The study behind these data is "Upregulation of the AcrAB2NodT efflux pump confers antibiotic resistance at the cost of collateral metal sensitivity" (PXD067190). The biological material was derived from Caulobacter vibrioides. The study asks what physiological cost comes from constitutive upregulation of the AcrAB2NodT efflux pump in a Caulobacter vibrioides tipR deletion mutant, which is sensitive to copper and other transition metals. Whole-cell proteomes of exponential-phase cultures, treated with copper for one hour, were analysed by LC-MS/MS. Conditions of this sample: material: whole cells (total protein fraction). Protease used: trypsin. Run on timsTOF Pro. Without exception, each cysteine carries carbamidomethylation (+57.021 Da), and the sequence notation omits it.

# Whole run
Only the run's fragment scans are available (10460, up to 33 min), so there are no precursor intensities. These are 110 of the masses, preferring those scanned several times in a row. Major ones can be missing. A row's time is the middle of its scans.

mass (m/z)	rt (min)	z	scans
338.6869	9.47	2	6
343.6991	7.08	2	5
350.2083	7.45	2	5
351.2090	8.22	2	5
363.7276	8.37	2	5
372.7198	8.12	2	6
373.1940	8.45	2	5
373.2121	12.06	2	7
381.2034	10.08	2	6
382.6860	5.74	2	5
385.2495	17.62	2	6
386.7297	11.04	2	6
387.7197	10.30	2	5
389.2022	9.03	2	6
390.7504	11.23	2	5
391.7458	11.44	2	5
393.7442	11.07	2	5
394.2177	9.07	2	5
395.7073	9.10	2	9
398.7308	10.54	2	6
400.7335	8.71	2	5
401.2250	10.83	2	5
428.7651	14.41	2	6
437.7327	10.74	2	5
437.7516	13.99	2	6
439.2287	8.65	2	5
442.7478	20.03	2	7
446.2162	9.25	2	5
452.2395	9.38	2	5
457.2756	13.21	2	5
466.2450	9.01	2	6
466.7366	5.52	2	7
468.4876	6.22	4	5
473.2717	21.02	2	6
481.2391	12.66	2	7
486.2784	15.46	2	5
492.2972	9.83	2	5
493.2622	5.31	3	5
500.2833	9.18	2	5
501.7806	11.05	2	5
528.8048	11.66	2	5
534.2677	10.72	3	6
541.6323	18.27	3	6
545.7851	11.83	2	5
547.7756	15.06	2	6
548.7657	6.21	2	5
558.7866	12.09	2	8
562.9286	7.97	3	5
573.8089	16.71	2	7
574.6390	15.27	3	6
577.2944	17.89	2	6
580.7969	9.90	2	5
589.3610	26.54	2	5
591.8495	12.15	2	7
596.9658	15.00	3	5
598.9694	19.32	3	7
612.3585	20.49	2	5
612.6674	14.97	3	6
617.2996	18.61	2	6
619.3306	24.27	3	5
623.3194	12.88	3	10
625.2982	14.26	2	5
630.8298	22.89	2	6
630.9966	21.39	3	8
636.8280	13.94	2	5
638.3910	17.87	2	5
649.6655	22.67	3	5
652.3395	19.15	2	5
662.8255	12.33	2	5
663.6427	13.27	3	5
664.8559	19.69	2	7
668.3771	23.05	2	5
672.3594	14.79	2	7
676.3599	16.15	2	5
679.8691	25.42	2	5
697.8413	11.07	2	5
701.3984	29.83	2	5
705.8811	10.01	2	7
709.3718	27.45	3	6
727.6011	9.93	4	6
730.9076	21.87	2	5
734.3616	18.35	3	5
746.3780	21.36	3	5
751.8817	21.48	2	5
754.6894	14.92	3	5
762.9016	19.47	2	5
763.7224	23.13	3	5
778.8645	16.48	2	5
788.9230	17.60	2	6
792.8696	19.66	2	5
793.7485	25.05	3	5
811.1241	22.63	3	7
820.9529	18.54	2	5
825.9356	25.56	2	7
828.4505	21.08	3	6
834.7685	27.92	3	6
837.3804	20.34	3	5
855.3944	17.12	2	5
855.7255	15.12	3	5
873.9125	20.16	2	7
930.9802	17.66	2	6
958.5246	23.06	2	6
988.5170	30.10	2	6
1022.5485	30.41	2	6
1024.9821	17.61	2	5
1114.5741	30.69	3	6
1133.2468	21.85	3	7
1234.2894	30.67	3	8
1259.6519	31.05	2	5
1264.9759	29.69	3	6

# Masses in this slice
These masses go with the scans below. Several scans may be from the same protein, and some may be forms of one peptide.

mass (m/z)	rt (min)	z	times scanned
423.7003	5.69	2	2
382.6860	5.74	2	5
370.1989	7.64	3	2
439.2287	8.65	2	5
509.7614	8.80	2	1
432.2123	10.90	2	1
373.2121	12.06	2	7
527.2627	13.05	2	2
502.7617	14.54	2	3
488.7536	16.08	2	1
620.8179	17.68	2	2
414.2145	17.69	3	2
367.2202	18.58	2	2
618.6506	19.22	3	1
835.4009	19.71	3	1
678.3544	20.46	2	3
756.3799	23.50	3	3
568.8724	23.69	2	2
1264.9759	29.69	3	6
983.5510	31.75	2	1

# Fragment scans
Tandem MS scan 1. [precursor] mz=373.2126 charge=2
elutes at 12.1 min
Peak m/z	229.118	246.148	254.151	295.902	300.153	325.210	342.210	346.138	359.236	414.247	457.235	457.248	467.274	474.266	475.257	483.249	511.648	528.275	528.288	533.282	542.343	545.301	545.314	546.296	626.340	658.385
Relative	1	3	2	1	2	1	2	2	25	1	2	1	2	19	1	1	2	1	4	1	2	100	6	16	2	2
Shortlist:
#1 SIADIAR, probability 0.95
Source protein: MotA/TolQ/ExbB proton channel family protein (CC_2336, Q9A5W1)
Fragment matches:
- 545.301: y5
- 359.236: y3
- 474.266: y4
- 457.235: y4-NH3
- 342.210: y3-NH3
- 300.153: IAD internal
- 254.151: b3-H2O
- 658.385: y6
- 528.275: y5-NH3
- 229.118: DI internal

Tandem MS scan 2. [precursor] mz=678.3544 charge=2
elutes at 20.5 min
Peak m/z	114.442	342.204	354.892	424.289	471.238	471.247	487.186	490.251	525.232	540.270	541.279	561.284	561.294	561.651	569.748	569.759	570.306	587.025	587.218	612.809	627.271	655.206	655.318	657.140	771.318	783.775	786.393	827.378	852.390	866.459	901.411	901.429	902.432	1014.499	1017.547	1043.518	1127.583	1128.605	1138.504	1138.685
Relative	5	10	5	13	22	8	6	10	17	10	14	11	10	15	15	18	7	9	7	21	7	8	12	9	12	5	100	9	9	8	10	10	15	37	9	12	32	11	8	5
Shortlist:
#1 VEIIDPQADKDL, probability 0.99
Source protein: NADP-dependent malic enzyme (CC_2622, Q9A543)
Fragment matches:
- 786.393: y7
- 1014.499: y9
- 1127.583: y10
- 612.809: b11 2+
- 561.284: y5
- 490.251: y4
- 901.429: y8
- 342.204: b3
- 866.459: b8
- 570.306: b5

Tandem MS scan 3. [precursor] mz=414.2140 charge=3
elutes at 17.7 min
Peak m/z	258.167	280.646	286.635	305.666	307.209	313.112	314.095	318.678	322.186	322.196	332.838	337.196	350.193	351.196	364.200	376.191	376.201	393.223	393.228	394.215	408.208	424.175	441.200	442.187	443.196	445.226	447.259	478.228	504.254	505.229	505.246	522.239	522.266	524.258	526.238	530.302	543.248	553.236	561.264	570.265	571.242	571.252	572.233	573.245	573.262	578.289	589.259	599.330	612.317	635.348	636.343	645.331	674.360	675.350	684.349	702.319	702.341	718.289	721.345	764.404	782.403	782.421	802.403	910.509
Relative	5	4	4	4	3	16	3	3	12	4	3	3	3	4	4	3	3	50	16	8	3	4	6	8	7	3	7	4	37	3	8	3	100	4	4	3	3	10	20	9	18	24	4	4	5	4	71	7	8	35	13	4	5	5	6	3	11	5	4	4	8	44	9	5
Shortlist:
#1 QSDKFLEAFR, probability 0.99
Source protein: MotA/TolQ/ExbB proton channel family protein (CC_2336, Q9A5W1)
Fragment matches:
- 522.266: y4
- 589.259: b5-NH3
- 393.223: y3
- 782.421: y6
- 504.254: y4-H2O
- 635.348: y5
- 313.112: b3-H2O
- 322.186: y2
- 702.341: b6-NH3
- 442.187: b4-NH3
- 910.509: y7
- 478.228: SDKF internal
- 764.404: y6-H2O
- 408.208: precursor-H2O 3+
- 314.095: b3-NH3

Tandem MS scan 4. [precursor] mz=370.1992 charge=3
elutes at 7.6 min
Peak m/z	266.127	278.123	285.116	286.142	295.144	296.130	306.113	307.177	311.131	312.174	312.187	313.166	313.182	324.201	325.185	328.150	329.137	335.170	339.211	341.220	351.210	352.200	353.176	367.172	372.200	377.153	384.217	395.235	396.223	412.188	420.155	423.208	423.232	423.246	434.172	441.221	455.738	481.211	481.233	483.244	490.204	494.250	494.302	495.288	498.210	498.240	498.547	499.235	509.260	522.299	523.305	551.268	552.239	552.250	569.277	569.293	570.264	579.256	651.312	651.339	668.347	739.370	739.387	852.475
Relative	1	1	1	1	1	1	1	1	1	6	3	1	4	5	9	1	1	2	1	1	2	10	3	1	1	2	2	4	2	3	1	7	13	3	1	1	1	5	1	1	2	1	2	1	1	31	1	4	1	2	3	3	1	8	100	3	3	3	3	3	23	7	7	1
Shortlist:
#1 QAGLAVAGEHR, probability 0.99
Source protein: MotA/TolQ/ExbB proton channel family protein (CC_2336, Q9A5W1)
Fragment matches:
- 569.277: y5
- 498.240: y4
- 668.347: y6
- 423.232: b5-H2O
- 352.200: b4-H2O
- 552.250: y5-NH3
- 739.387: y7
- 423.208: y3-H2O
- 312.174: y2
- 481.211: y4-NH3
- 353.176: b4-NH3
- 551.268: y5-H2O
- 651.339: b8-NH3
- 651.312: y6-NH3
- 522.299: b6-H2O
- 441.221: y3
- 341.220: GLAV internal
- 852.475: y8

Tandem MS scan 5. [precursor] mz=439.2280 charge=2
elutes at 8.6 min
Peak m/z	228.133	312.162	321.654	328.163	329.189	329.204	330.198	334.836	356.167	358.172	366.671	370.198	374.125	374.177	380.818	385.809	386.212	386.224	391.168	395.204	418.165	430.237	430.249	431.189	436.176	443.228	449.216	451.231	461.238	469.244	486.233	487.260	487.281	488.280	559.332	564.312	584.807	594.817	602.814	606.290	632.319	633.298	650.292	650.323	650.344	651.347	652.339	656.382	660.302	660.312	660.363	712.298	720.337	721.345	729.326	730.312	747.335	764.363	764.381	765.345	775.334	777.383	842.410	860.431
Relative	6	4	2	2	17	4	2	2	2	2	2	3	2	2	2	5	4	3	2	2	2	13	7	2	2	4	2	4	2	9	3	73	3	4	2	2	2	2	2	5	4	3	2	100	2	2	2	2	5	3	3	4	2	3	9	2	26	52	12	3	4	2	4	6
Shortlist:
#1 LNYGTPGR, probability 0.99
Source protein: TonB-dependent receptor (CC_1750, Q9A7H3)
Fragment matches:
- 650.323: y6
- 487.260: y5
- 764.363: y7
- 747.335: y7-NH3
- 329.189: y3
- 430.237: y4
- 469.244: y5-H2O
- 228.133: b2
- 632.319: y6-H2O
- 312.162: y3-NH3
- 633.298: y6-NH3
- 374.177: y7-NH3 2+
- 431.189: b4-NH3

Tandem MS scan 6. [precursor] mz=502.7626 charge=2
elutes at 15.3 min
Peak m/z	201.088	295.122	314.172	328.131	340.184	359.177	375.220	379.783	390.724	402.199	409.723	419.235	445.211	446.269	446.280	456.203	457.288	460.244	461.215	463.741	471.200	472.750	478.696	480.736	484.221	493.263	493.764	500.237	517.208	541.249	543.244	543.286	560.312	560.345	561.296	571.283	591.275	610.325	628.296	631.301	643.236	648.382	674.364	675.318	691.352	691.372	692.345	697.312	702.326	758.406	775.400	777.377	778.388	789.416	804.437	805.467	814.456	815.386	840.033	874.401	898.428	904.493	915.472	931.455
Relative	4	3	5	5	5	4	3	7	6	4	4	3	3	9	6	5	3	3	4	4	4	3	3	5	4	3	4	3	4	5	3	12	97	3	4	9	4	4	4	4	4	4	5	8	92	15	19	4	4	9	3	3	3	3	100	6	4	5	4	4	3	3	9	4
Shortlist:
#1 AELMNAISR, probability 0.95
Source protein: MotA/TolQ/ExbB proton channel family protein (CC_2336, Q9A5W1)
Fragment matches:
- 804.437: y7
- 560.312: y5
- 691.352: y6
- 543.286: y5-NH3
- 915.472: y8-H2O
- 446.269: y4
- 541.249: b5-H2O
- 314.172: b3
- 493.764: precursor-H2O 2+
- 201.088: b2
- 445.211: b4

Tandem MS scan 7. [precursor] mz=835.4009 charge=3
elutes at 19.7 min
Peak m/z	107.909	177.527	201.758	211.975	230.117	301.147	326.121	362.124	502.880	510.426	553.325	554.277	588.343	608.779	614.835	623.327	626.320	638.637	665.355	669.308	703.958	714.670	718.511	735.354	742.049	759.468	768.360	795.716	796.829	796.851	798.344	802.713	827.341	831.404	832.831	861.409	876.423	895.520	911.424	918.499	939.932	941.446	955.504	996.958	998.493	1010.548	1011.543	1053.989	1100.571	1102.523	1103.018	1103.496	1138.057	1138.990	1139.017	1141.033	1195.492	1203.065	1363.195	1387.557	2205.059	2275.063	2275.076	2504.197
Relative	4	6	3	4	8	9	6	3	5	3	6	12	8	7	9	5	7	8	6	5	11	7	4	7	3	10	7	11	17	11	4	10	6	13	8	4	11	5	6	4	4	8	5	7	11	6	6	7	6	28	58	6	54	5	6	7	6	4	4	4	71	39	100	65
Shortlist:
#1 TQAPDLEVDGEMHADAALSQHLR, probability 0.90
Source protein: NADP-dependent malic enzyme (CC_2622, Q9A543)
Fragment matches:
- 2275.076: y21
- 2504.197: precursor
- 1103.018: y20 2+ isotope
- 1138.057: y21 2+
- 1102.523: y20 2+
- 796.829: b15-NH3 2+
- 301.147: b3
- 230.117: b2
- 1053.989: y19 2+
- 626.320: b6
- 768.360: y14 2+
- 735.354: y20 3+
- 553.325: y4
- 1011.543: y9 isotope
- 1010.548: y9
- 623.327: y5-NH3
- 669.308: PDLEVD internal
- 895.520: y8
- 939.932: y17 2+

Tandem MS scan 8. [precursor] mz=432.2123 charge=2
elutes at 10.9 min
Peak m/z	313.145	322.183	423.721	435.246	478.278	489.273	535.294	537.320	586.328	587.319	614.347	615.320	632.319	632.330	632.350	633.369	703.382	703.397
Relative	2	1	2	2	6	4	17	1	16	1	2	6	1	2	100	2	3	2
Shortlist:
#1 CAPGGVFR, probability 0.99
Source protein: TonB-dependent receptor (CC_1750, Q9A7H3)
Fragment matches:
- 632.350: y6
- 535.294: y5
- 615.320: y6-NH3
- 478.278: y4
- 703.382: y7
- 322.183: y2

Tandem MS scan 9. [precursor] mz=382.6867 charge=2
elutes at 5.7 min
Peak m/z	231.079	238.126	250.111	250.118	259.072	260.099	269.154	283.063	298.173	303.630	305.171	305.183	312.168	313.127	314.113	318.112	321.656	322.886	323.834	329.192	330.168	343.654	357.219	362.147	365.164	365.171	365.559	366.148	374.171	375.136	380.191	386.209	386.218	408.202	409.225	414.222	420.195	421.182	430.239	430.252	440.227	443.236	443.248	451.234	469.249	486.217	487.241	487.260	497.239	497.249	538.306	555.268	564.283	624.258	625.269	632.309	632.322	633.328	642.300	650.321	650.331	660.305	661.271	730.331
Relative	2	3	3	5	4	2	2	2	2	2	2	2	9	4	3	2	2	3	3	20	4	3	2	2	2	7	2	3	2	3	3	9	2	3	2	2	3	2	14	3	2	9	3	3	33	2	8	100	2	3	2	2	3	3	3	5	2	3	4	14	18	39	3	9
Compared with scan 5, this peptide measures about 113.08 Da lighter. Recurring here: scan 5's y3, y4, y5 and y6.
Shortlist:
#1 NYGTPGR, probability 0.95
Source protein: TonB-dependent receptor (CC_1750, Q9A7H3)
Fragment matches:
- 487.260: y5
- 469.249: y5-H2O
- 329.192: y3
- 650.321: y6
- 430.239: y4
- 312.168: y3-NH3
- 250.118: a2
- 632.309: y6-H2O
- 318.112: b3-NH3
- 260.099: b2-H2O
- 374.171: precursor-NH3 2+

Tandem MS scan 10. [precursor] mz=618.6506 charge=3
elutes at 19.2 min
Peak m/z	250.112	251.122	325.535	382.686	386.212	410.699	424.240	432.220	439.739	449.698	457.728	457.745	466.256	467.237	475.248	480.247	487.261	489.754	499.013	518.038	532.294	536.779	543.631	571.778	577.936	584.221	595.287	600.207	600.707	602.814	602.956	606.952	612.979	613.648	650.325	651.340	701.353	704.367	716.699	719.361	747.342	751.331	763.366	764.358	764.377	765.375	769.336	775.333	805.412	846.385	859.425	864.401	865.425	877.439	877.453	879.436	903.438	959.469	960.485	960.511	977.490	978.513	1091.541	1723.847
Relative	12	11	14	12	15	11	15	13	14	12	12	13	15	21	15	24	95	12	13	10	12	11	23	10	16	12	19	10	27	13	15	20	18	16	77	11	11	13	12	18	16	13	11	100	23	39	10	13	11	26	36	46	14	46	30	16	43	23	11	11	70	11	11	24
Relative to scan 5, this peptide measures about 976.49 Da heavier. The peaks in common include that scan's y5, y6 and y7.
Shortlist:
#1 LDKDYQTILNYGTPGR, probability 0.90
Source protein: TonB-dependent receptor (CC_1750, Q9A7H3)
Fragment matches:
- 487.261: y5
- 650.325: y6
- 977.490: b8
- 864.401: b7
- 877.453: y8
- 480.247: b8-H2O 2+
- 1723.847: y15-NH3
- 959.469: b8-H2O
- 764.377: y7
- 612.979: precursor-NH3 3+
- 747.342: y7-NH3
- 602.814: b10 2+
- 382.686: y7 2+
- 763.366: b6
- 536.779: b9-H2O 2+

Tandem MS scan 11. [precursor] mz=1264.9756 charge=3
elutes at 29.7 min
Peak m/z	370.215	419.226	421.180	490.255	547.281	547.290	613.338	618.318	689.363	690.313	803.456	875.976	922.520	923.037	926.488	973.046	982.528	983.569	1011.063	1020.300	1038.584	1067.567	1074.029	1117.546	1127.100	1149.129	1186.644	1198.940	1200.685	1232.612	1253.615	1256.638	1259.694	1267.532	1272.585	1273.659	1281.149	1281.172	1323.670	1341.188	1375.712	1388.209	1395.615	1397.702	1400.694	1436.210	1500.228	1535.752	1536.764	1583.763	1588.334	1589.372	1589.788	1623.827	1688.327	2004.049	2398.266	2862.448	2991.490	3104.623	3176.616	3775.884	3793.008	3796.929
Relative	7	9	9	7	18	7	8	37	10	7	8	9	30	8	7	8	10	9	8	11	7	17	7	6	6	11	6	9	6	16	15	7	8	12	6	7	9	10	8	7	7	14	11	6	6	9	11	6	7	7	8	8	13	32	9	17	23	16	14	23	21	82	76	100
Shortlist:
#1 AQGLELIAEARPVEGLTITGNYTYTEAELAAGANTGK, probability 0.90
Source protein: TonB-dependent receptor (CC_1750, Q9A7H3)
Fragment matches:
- 618.318: y7
- 1623.827: b31 2+
- 922.520: b18-H2O 2+
- 3104.623: b29
- 2398.266: b23
- 547.281: y6
- 1067.567: b21 2+
- 2862.448: b27
- 1232.612: y13
- 2991.490: b28
- 1149.129: b22 2+
- 689.363: y8
- 1281.172: b24 2+
- 419.226: y4
- 973.046: b19-H2O 2+
- 1588.334: b30 2+
- 490.255: y5
- 370.215: b4

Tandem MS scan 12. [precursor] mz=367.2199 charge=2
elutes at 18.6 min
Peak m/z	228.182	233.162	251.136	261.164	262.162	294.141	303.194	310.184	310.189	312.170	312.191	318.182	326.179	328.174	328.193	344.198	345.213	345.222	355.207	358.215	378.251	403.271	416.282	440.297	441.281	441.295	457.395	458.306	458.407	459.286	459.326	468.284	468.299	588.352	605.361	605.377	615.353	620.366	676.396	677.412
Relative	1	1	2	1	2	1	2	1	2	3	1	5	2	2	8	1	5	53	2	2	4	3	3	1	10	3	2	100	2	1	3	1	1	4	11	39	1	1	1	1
Shortlist:
#1 GAFLGLR, probability 0.90
Source protein: TonB-dependent receptor (CC_1750, Q9A7H3)
Fragment matches:
- 458.306: y4
- 345.222: y3
- 605.377: y5
- 441.281: y4-NH3
- 328.193: y3-NH3
- 318.182: FLG internal
- 588.352: y5-NH3
- 358.215: precursor-H2O 2+
- 303.194: y5 2+
- 440.297: y4-H2O

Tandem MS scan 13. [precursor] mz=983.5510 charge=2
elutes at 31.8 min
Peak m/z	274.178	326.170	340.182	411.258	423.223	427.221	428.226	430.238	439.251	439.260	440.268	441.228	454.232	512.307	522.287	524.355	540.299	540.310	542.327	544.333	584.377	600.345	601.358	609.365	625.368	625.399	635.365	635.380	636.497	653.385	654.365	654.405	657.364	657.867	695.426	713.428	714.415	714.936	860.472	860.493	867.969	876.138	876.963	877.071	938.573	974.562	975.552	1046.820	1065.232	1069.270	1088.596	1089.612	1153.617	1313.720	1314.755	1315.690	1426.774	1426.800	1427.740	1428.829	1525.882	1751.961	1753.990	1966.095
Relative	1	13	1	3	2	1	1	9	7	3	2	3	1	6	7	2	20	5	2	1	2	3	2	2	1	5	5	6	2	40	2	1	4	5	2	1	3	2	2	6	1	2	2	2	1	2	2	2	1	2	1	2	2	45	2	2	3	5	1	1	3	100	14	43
Shortlist:
#1 TLPEVLPGADIFLGLSAPR, probability 0.99
Source protein: NADP-dependent malic enzyme (CC_2622, Q9A543)
Fragment matches:
- 1751.961: y17
- 1313.720: y13
- 1966.095: precursor
- 653.385: b6
- 540.299: b5
- 326.170: PEV internal
- 430.238: y4
- 439.251: LPEV internal
- 522.287: b5-H2O
- 635.380: b6-H2O
- 860.493: y8
- 512.307: a5
- 657.867: y13 2+ isotope
- 1426.800: y14
- 657.364: y13 2+
- 1525.882: y15
- 600.345: y6
- 441.228: b4
- 423.223: b4-H2O
- 695.426: y7-H2O
- 454.232: PGADI internal
- 1088.596: y10
- 867.969: y17-NH3 2+
- 713.428: y7

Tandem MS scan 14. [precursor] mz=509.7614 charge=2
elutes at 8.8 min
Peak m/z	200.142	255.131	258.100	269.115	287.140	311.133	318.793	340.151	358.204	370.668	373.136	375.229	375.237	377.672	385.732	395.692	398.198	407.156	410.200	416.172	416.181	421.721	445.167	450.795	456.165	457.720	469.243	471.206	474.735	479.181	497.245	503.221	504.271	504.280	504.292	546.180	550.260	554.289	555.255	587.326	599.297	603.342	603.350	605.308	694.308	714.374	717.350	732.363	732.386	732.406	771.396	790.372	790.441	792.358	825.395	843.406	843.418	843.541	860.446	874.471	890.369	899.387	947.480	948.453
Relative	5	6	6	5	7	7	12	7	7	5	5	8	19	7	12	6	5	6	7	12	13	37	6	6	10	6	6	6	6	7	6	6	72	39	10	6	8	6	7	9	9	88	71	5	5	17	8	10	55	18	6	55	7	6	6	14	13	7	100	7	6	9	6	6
Shortlist:
#1 ASQEVELSR, probability 0.99
Source protein: MotA/TolQ/ExbB proton channel family protein (CC_2336, Q9A5W1)
Fragment matches:
- 860.446: y7
- 603.342: y5
- 732.386: y6
- 504.280: y4
- 421.721: y7-H2O 2+
- 375.237: y3
- 714.374: y6-H2O
- 843.418: y7-NH3
- 416.181: b4
- 287.140: b3
- 358.204: y3-NH3
- 497.245: b5-H2O
- 947.480: y8

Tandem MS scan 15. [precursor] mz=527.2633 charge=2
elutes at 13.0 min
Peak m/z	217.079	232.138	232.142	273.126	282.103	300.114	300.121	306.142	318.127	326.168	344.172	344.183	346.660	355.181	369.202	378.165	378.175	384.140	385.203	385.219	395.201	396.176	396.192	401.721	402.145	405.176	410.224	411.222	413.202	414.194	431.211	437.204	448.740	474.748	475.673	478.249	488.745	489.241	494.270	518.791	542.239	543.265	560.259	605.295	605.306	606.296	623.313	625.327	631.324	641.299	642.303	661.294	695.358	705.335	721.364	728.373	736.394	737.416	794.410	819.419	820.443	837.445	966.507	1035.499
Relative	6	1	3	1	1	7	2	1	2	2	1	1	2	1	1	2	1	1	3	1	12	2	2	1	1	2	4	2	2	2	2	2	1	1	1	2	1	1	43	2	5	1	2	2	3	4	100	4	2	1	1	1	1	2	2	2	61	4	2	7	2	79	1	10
Shortlist:
#1 SETLEVYGR, probability 0.99
Source protein: TonB-dependent receptor (CC_1750, Q9A7H3)
Fragment matches:
- 623.313: y5
- 837.445: y7
- 736.394: y6
- 494.270: y4
- 395.201: y3
- 217.079: b2
- 542.239: b5-H2O
- 410.224: y7-H2O 2+
- 605.306: y5-H2O
- 232.142: y2
- 560.259: b5
- 326.168: ETL-H2O internal
- 431.211: b4
- 318.127: b3
- 300.121: b3-H2O
- 413.202: b4-H2O
- 378.175: y3-NH3
- 344.183: ETL internal
- 474.748: y8-H2O 2+

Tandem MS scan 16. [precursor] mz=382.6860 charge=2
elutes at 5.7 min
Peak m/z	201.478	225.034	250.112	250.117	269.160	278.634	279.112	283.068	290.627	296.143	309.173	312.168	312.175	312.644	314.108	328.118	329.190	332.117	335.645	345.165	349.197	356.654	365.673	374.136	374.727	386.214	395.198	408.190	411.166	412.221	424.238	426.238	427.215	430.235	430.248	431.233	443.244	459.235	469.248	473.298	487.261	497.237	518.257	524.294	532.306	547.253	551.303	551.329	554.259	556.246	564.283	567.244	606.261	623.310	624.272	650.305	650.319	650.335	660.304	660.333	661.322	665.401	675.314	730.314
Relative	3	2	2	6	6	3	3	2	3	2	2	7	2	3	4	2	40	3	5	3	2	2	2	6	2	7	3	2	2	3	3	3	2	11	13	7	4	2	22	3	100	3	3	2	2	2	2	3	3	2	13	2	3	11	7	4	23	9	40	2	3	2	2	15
Same precursor as scan 9 and at about the same time. Shared peaks include that scan's y3, y4, y5 and y6.
Shortlist:
#1 NYGTPGR, probability 0.95
Source protein: TonB-dependent receptor (CC_1750, Q9A7H3)
Fragment matches:
- 487.261: y5
- 329.190: y3
- 650.319: y6
- 469.248: y5-H2O
- 430.235: y4
- 312.168: y3-NH3
- 250.117: a2

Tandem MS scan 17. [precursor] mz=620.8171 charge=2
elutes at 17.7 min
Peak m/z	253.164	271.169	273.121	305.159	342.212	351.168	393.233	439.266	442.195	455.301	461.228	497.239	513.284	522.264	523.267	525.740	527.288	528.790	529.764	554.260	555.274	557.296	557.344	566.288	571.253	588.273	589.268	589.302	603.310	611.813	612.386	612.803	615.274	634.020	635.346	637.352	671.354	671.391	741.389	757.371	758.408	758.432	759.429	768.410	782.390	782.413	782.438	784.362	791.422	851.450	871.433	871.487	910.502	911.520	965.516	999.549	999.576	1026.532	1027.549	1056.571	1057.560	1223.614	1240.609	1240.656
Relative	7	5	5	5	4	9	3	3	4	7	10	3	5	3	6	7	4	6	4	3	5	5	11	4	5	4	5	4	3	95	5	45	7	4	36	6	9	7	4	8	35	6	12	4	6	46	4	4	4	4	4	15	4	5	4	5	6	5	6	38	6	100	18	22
Same neutral mass as scan 3, in a different charge state and at about the same time. Shared peaks include that scan's y4, y5, y6 and y7.
Shortlist:
#1 QSDKFLEAFR, probability 0.99
Source protein: MotA/TolQ/ExbB proton channel family protein (CC_2336, Q9A5W1)
Fragment matches:
- 611.813: precursor-H2O 2+
- 782.413: y6
- 635.346: y5
- 305.159: y2-NH3
- 910.502: y7
- 588.273: b5-H2O
- 442.195: b4-NH3
- 522.264: y4

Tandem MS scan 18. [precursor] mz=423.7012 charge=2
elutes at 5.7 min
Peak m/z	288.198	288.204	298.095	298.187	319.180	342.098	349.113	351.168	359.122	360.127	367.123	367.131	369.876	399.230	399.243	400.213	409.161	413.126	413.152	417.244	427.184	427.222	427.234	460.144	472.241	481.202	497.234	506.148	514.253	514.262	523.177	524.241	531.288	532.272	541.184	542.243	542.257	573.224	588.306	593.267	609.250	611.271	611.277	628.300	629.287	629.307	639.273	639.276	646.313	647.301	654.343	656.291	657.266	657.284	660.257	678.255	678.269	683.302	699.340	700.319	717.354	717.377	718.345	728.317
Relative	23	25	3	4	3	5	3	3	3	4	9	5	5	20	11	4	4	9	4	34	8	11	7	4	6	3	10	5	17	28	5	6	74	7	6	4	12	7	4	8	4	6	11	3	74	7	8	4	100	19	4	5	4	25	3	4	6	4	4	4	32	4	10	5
Shortlist:
#1 EADNEIR, probability 0.99
Source protein: TonB-dependent receptor (CC_1750, Q9A7H3)
Fragment matches:
- 646.313: y5
- 531.288: y4
- 629.287: y5-NH3
- 417.244: y3
- 717.354: y6
- 514.262: y4-NH3
- 288.204: y2
- 399.230: y3-H2O
- 413.126: b4-NH3
- 541.184: b5-H2O
- 400.213: y3-NH3
- 700.319: y6-NH3
- 699.340: y6-H2O
- 359.122: DNE internal
- 628.300: y5-H2O

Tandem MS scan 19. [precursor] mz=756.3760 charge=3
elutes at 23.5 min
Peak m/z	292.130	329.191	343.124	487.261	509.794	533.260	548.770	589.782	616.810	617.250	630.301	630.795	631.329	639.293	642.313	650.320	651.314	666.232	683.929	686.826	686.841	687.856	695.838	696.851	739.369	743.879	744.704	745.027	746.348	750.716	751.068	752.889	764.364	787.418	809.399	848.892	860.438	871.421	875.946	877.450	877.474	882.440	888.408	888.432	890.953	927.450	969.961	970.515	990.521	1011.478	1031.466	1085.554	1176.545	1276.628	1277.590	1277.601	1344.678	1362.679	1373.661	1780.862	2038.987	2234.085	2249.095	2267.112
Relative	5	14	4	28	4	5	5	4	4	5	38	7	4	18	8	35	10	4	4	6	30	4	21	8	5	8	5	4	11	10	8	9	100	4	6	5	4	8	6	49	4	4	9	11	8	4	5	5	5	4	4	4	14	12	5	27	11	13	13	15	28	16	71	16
Compared with scan 10, the neutral mass is about 413.18 Da heavier. Shared peaks include that scan's y5, y6, y7 and y8. Moved by the same mass, divided by the ion's charge: scan 10's b6 to 1176.545 (b10 here), b7 to 1277.601 (b11 here), b10 2+ to 809.399 (b14 2+ here).
Shortlist:
#1 VENALDKDYQTILNYGTPGR, probability 0.90
Source protein: TonB-dependent receptor (CC_1750, Q9A7H3)
Fragment matches:
- 764.364: y7
- 877.450: y8
- 630.301: b11-H2O 2+
- 650.320: y6
- 686.841: b12-H2O 2+
- 487.261: y5
- 2038.987: y18
- 1277.601: b11
- 695.838: b12 2+
- 639.293: b11 2+
- 2267.112: precursor
- 1780.862: b15
- 329.191: y3
- 1176.545: b10
- 1373.661: b12-NH3
- 746.348: y7-H2O
- 750.716: precursor-NH3 3+
- 890.953: b15 2+
- 642.313: b6
- 743.879: b13-NH3 2+
- 630.795: b11-NH3 2+
- 809.399: b14 2+
- 990.521: y9
- 969.961: b17 2+
- 1011.478: y18-NH3 2+
- 860.438: y8-NH3
- 882.440: b15-NH3 2+
- 927.450: y16 2+
- 1031.466: b9-NH3

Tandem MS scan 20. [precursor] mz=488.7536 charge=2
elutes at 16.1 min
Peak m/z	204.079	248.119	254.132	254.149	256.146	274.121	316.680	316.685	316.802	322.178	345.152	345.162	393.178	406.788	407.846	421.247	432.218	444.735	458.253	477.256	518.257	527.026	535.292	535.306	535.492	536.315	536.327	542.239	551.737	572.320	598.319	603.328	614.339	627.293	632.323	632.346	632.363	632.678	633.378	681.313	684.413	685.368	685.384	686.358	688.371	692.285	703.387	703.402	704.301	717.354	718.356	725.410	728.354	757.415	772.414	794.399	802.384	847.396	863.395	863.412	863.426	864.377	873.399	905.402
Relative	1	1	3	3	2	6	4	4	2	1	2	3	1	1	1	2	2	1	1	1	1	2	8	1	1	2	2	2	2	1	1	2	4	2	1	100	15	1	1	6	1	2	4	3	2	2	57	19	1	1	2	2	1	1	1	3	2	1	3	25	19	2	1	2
Shortlist:
#1 LCAPGGVFR, probability 0.50
#2 ICAPGGVFR, probability 0.50
Source protein: TonB-dependent receptor (CC_1750, Q9A7H3)
Fragment matches for the first candidate:
- 632.346: y6
- 703.387: y7
- 863.412: y8
- 274.121: b2
- 316.680: y6 2+
- 686.358: y7-NH3
- 345.162: b3
- 802.384: b8
- 432.218: y8 2+
- 535.306: y5

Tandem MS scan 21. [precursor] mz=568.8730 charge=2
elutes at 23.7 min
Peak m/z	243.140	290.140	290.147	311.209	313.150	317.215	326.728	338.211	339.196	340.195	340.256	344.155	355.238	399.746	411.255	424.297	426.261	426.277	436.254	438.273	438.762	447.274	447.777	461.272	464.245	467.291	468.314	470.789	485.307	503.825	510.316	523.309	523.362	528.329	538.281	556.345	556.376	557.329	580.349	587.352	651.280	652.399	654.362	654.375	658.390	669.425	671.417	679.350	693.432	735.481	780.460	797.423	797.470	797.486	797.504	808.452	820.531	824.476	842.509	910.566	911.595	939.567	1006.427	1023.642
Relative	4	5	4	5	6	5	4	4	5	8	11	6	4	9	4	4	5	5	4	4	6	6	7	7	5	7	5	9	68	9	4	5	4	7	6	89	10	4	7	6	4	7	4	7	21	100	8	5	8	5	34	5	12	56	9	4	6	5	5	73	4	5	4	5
Shortlist:
#1 LILQIAPAVAK, probability 0.99
Source protein: NADP-dependent malic enzyme (CC_2622, Q9A543)
Fragment matches:
- 669.425: y7
- 556.345: y6
- 910.566: y9
- 485.307: y5
- 797.486: y8
- 780.460: y8-NH3
- 340.256: b3
- 503.825: y10-NH3 2+
- 652.399: y7-NH3
- 447.777: y9-NH3 2+ isotope
- 447.274: y9-NH3 2+
- 820.531: b8
- 468.314: b4
- 317.215: y3
- 1023.642: y10

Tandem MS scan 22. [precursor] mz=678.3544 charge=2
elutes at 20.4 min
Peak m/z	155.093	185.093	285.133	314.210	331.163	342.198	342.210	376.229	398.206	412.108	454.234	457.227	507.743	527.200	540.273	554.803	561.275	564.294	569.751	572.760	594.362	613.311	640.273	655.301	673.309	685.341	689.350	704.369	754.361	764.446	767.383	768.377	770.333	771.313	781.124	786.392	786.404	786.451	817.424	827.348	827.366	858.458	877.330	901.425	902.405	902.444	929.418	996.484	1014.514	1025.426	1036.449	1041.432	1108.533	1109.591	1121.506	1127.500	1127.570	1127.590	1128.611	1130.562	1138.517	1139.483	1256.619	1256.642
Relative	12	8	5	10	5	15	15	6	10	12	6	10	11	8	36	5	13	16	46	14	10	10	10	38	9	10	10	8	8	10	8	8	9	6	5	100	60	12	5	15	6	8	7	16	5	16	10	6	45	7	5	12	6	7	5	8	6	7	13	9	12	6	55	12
The same precursor as scan 2 and at about the same time. Shared peaks include that scan's b3, y7, y8, y9 and y10.
Shortlist:
#1 VEIIDPQADKDL, probability 0.99
Source protein: NADP-dependent malic enzyme (CC_2622, Q9A543)
Fragment matches:
- 786.404: y7
- 1014.514: y9
- 564.294: y10 2+
- 901.425: y8
- 342.198: b3
- 1256.642: y11
- 314.210: a3
- 689.350: y6
- 768.377: y7-H2O
- 1109.591: b10
- 1127.590: y10
- 454.234: IDPQ internal
- 996.484: y9-H2O

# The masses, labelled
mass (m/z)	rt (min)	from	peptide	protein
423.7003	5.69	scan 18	EADNEIR	TonB-dependent receptor (Q9A7H3)
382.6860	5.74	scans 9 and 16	NYGTPGR	TonB-dependent receptor (Q9A7H3)
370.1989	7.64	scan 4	QAGLAVAGEHR	MotA/TolQ/ExbB proton channel family protein (Q9A5W1)
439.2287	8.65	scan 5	LNYGTPGR	TonB-dependent receptor (Q9A7H3)
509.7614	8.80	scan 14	ASQEVELSR	MotA/TolQ/ExbB proton channel family protein (Q9A5W1)
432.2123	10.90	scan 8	CAPGGVFR	TonB-dependent receptor (Q9A7H3)
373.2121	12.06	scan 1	SIADIAR	MotA/TolQ/ExbB proton channel family protein (Q9A5W1)
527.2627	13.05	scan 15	SETLEVYGR	TonB-dependent receptor (Q9A7H3)
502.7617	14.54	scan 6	AELMNAISR	MotA/TolQ/ExbB proton channel family protein (Q9A5W1)
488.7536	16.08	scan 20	LCAPGGVFR (I or L uncertain)	TonB-dependent receptor (Q9A7H3)
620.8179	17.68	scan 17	QSDKFLEAFR	MotA/TolQ/ExbB proton channel family protein (Q9A5W1)
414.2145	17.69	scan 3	QSDKFLEAFR	MotA/TolQ/ExbB proton channel family protein (Q9A5W1)
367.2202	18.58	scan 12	GAFLGLR	TonB-dependent receptor (Q9A7H3)
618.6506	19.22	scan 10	LDKDYQTILNYGTPGR	TonB-dependent receptor (Q9A7H3)
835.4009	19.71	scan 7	TQAPDLEVDGEMHADAALSQHLR	NADP-dependent malic enzyme (Q9A543)
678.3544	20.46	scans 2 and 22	VEIIDPQADKDL	NADP-dependent malic enzyme (Q9A543)
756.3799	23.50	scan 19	VENALDKDYQTILNYGTPGR	TonB-dependent receptor (Q9A7H3)
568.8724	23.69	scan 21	LILQIAPAVAK	NADP-dependent malic enzyme (Q9A543)
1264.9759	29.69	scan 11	AQGLELIAEARPVEGLTITGNYTYTEAELAAGANTGK	TonB-dependent receptor (Q9A7H3)
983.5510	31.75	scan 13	TLPEVLPGADIFLGLSAPR	NADP-dependent malic enzyme (Q9A543)

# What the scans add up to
- Scans 1, 3, 4, 6, 14 and 17: 5 peptides of MotA/TolQ/ExbB proton channel family protein (CC_2336, Q9A5W1). These scans cover residues 121-130, 134-140, 159-178 and 288-296 of its 302 residues.
- Scans 2, 7, 13, 21 and 22: 4 peptides of NADP-dependent malic enzyme (CC_2622, Q9A543). These scans cover residues 248-266, 387-397, 493-504 and 655-677 of its 758 residues.
- Scans 5, 8, 9, 10, 11, 12, 15, 16, 18, 19 and 20: 10 peptides of TonB-dependent receptor (CC_1750, Q9A7H3). These scans cover residues 479-485, 497-505, 517-553 and 612-647 of its 650 residues.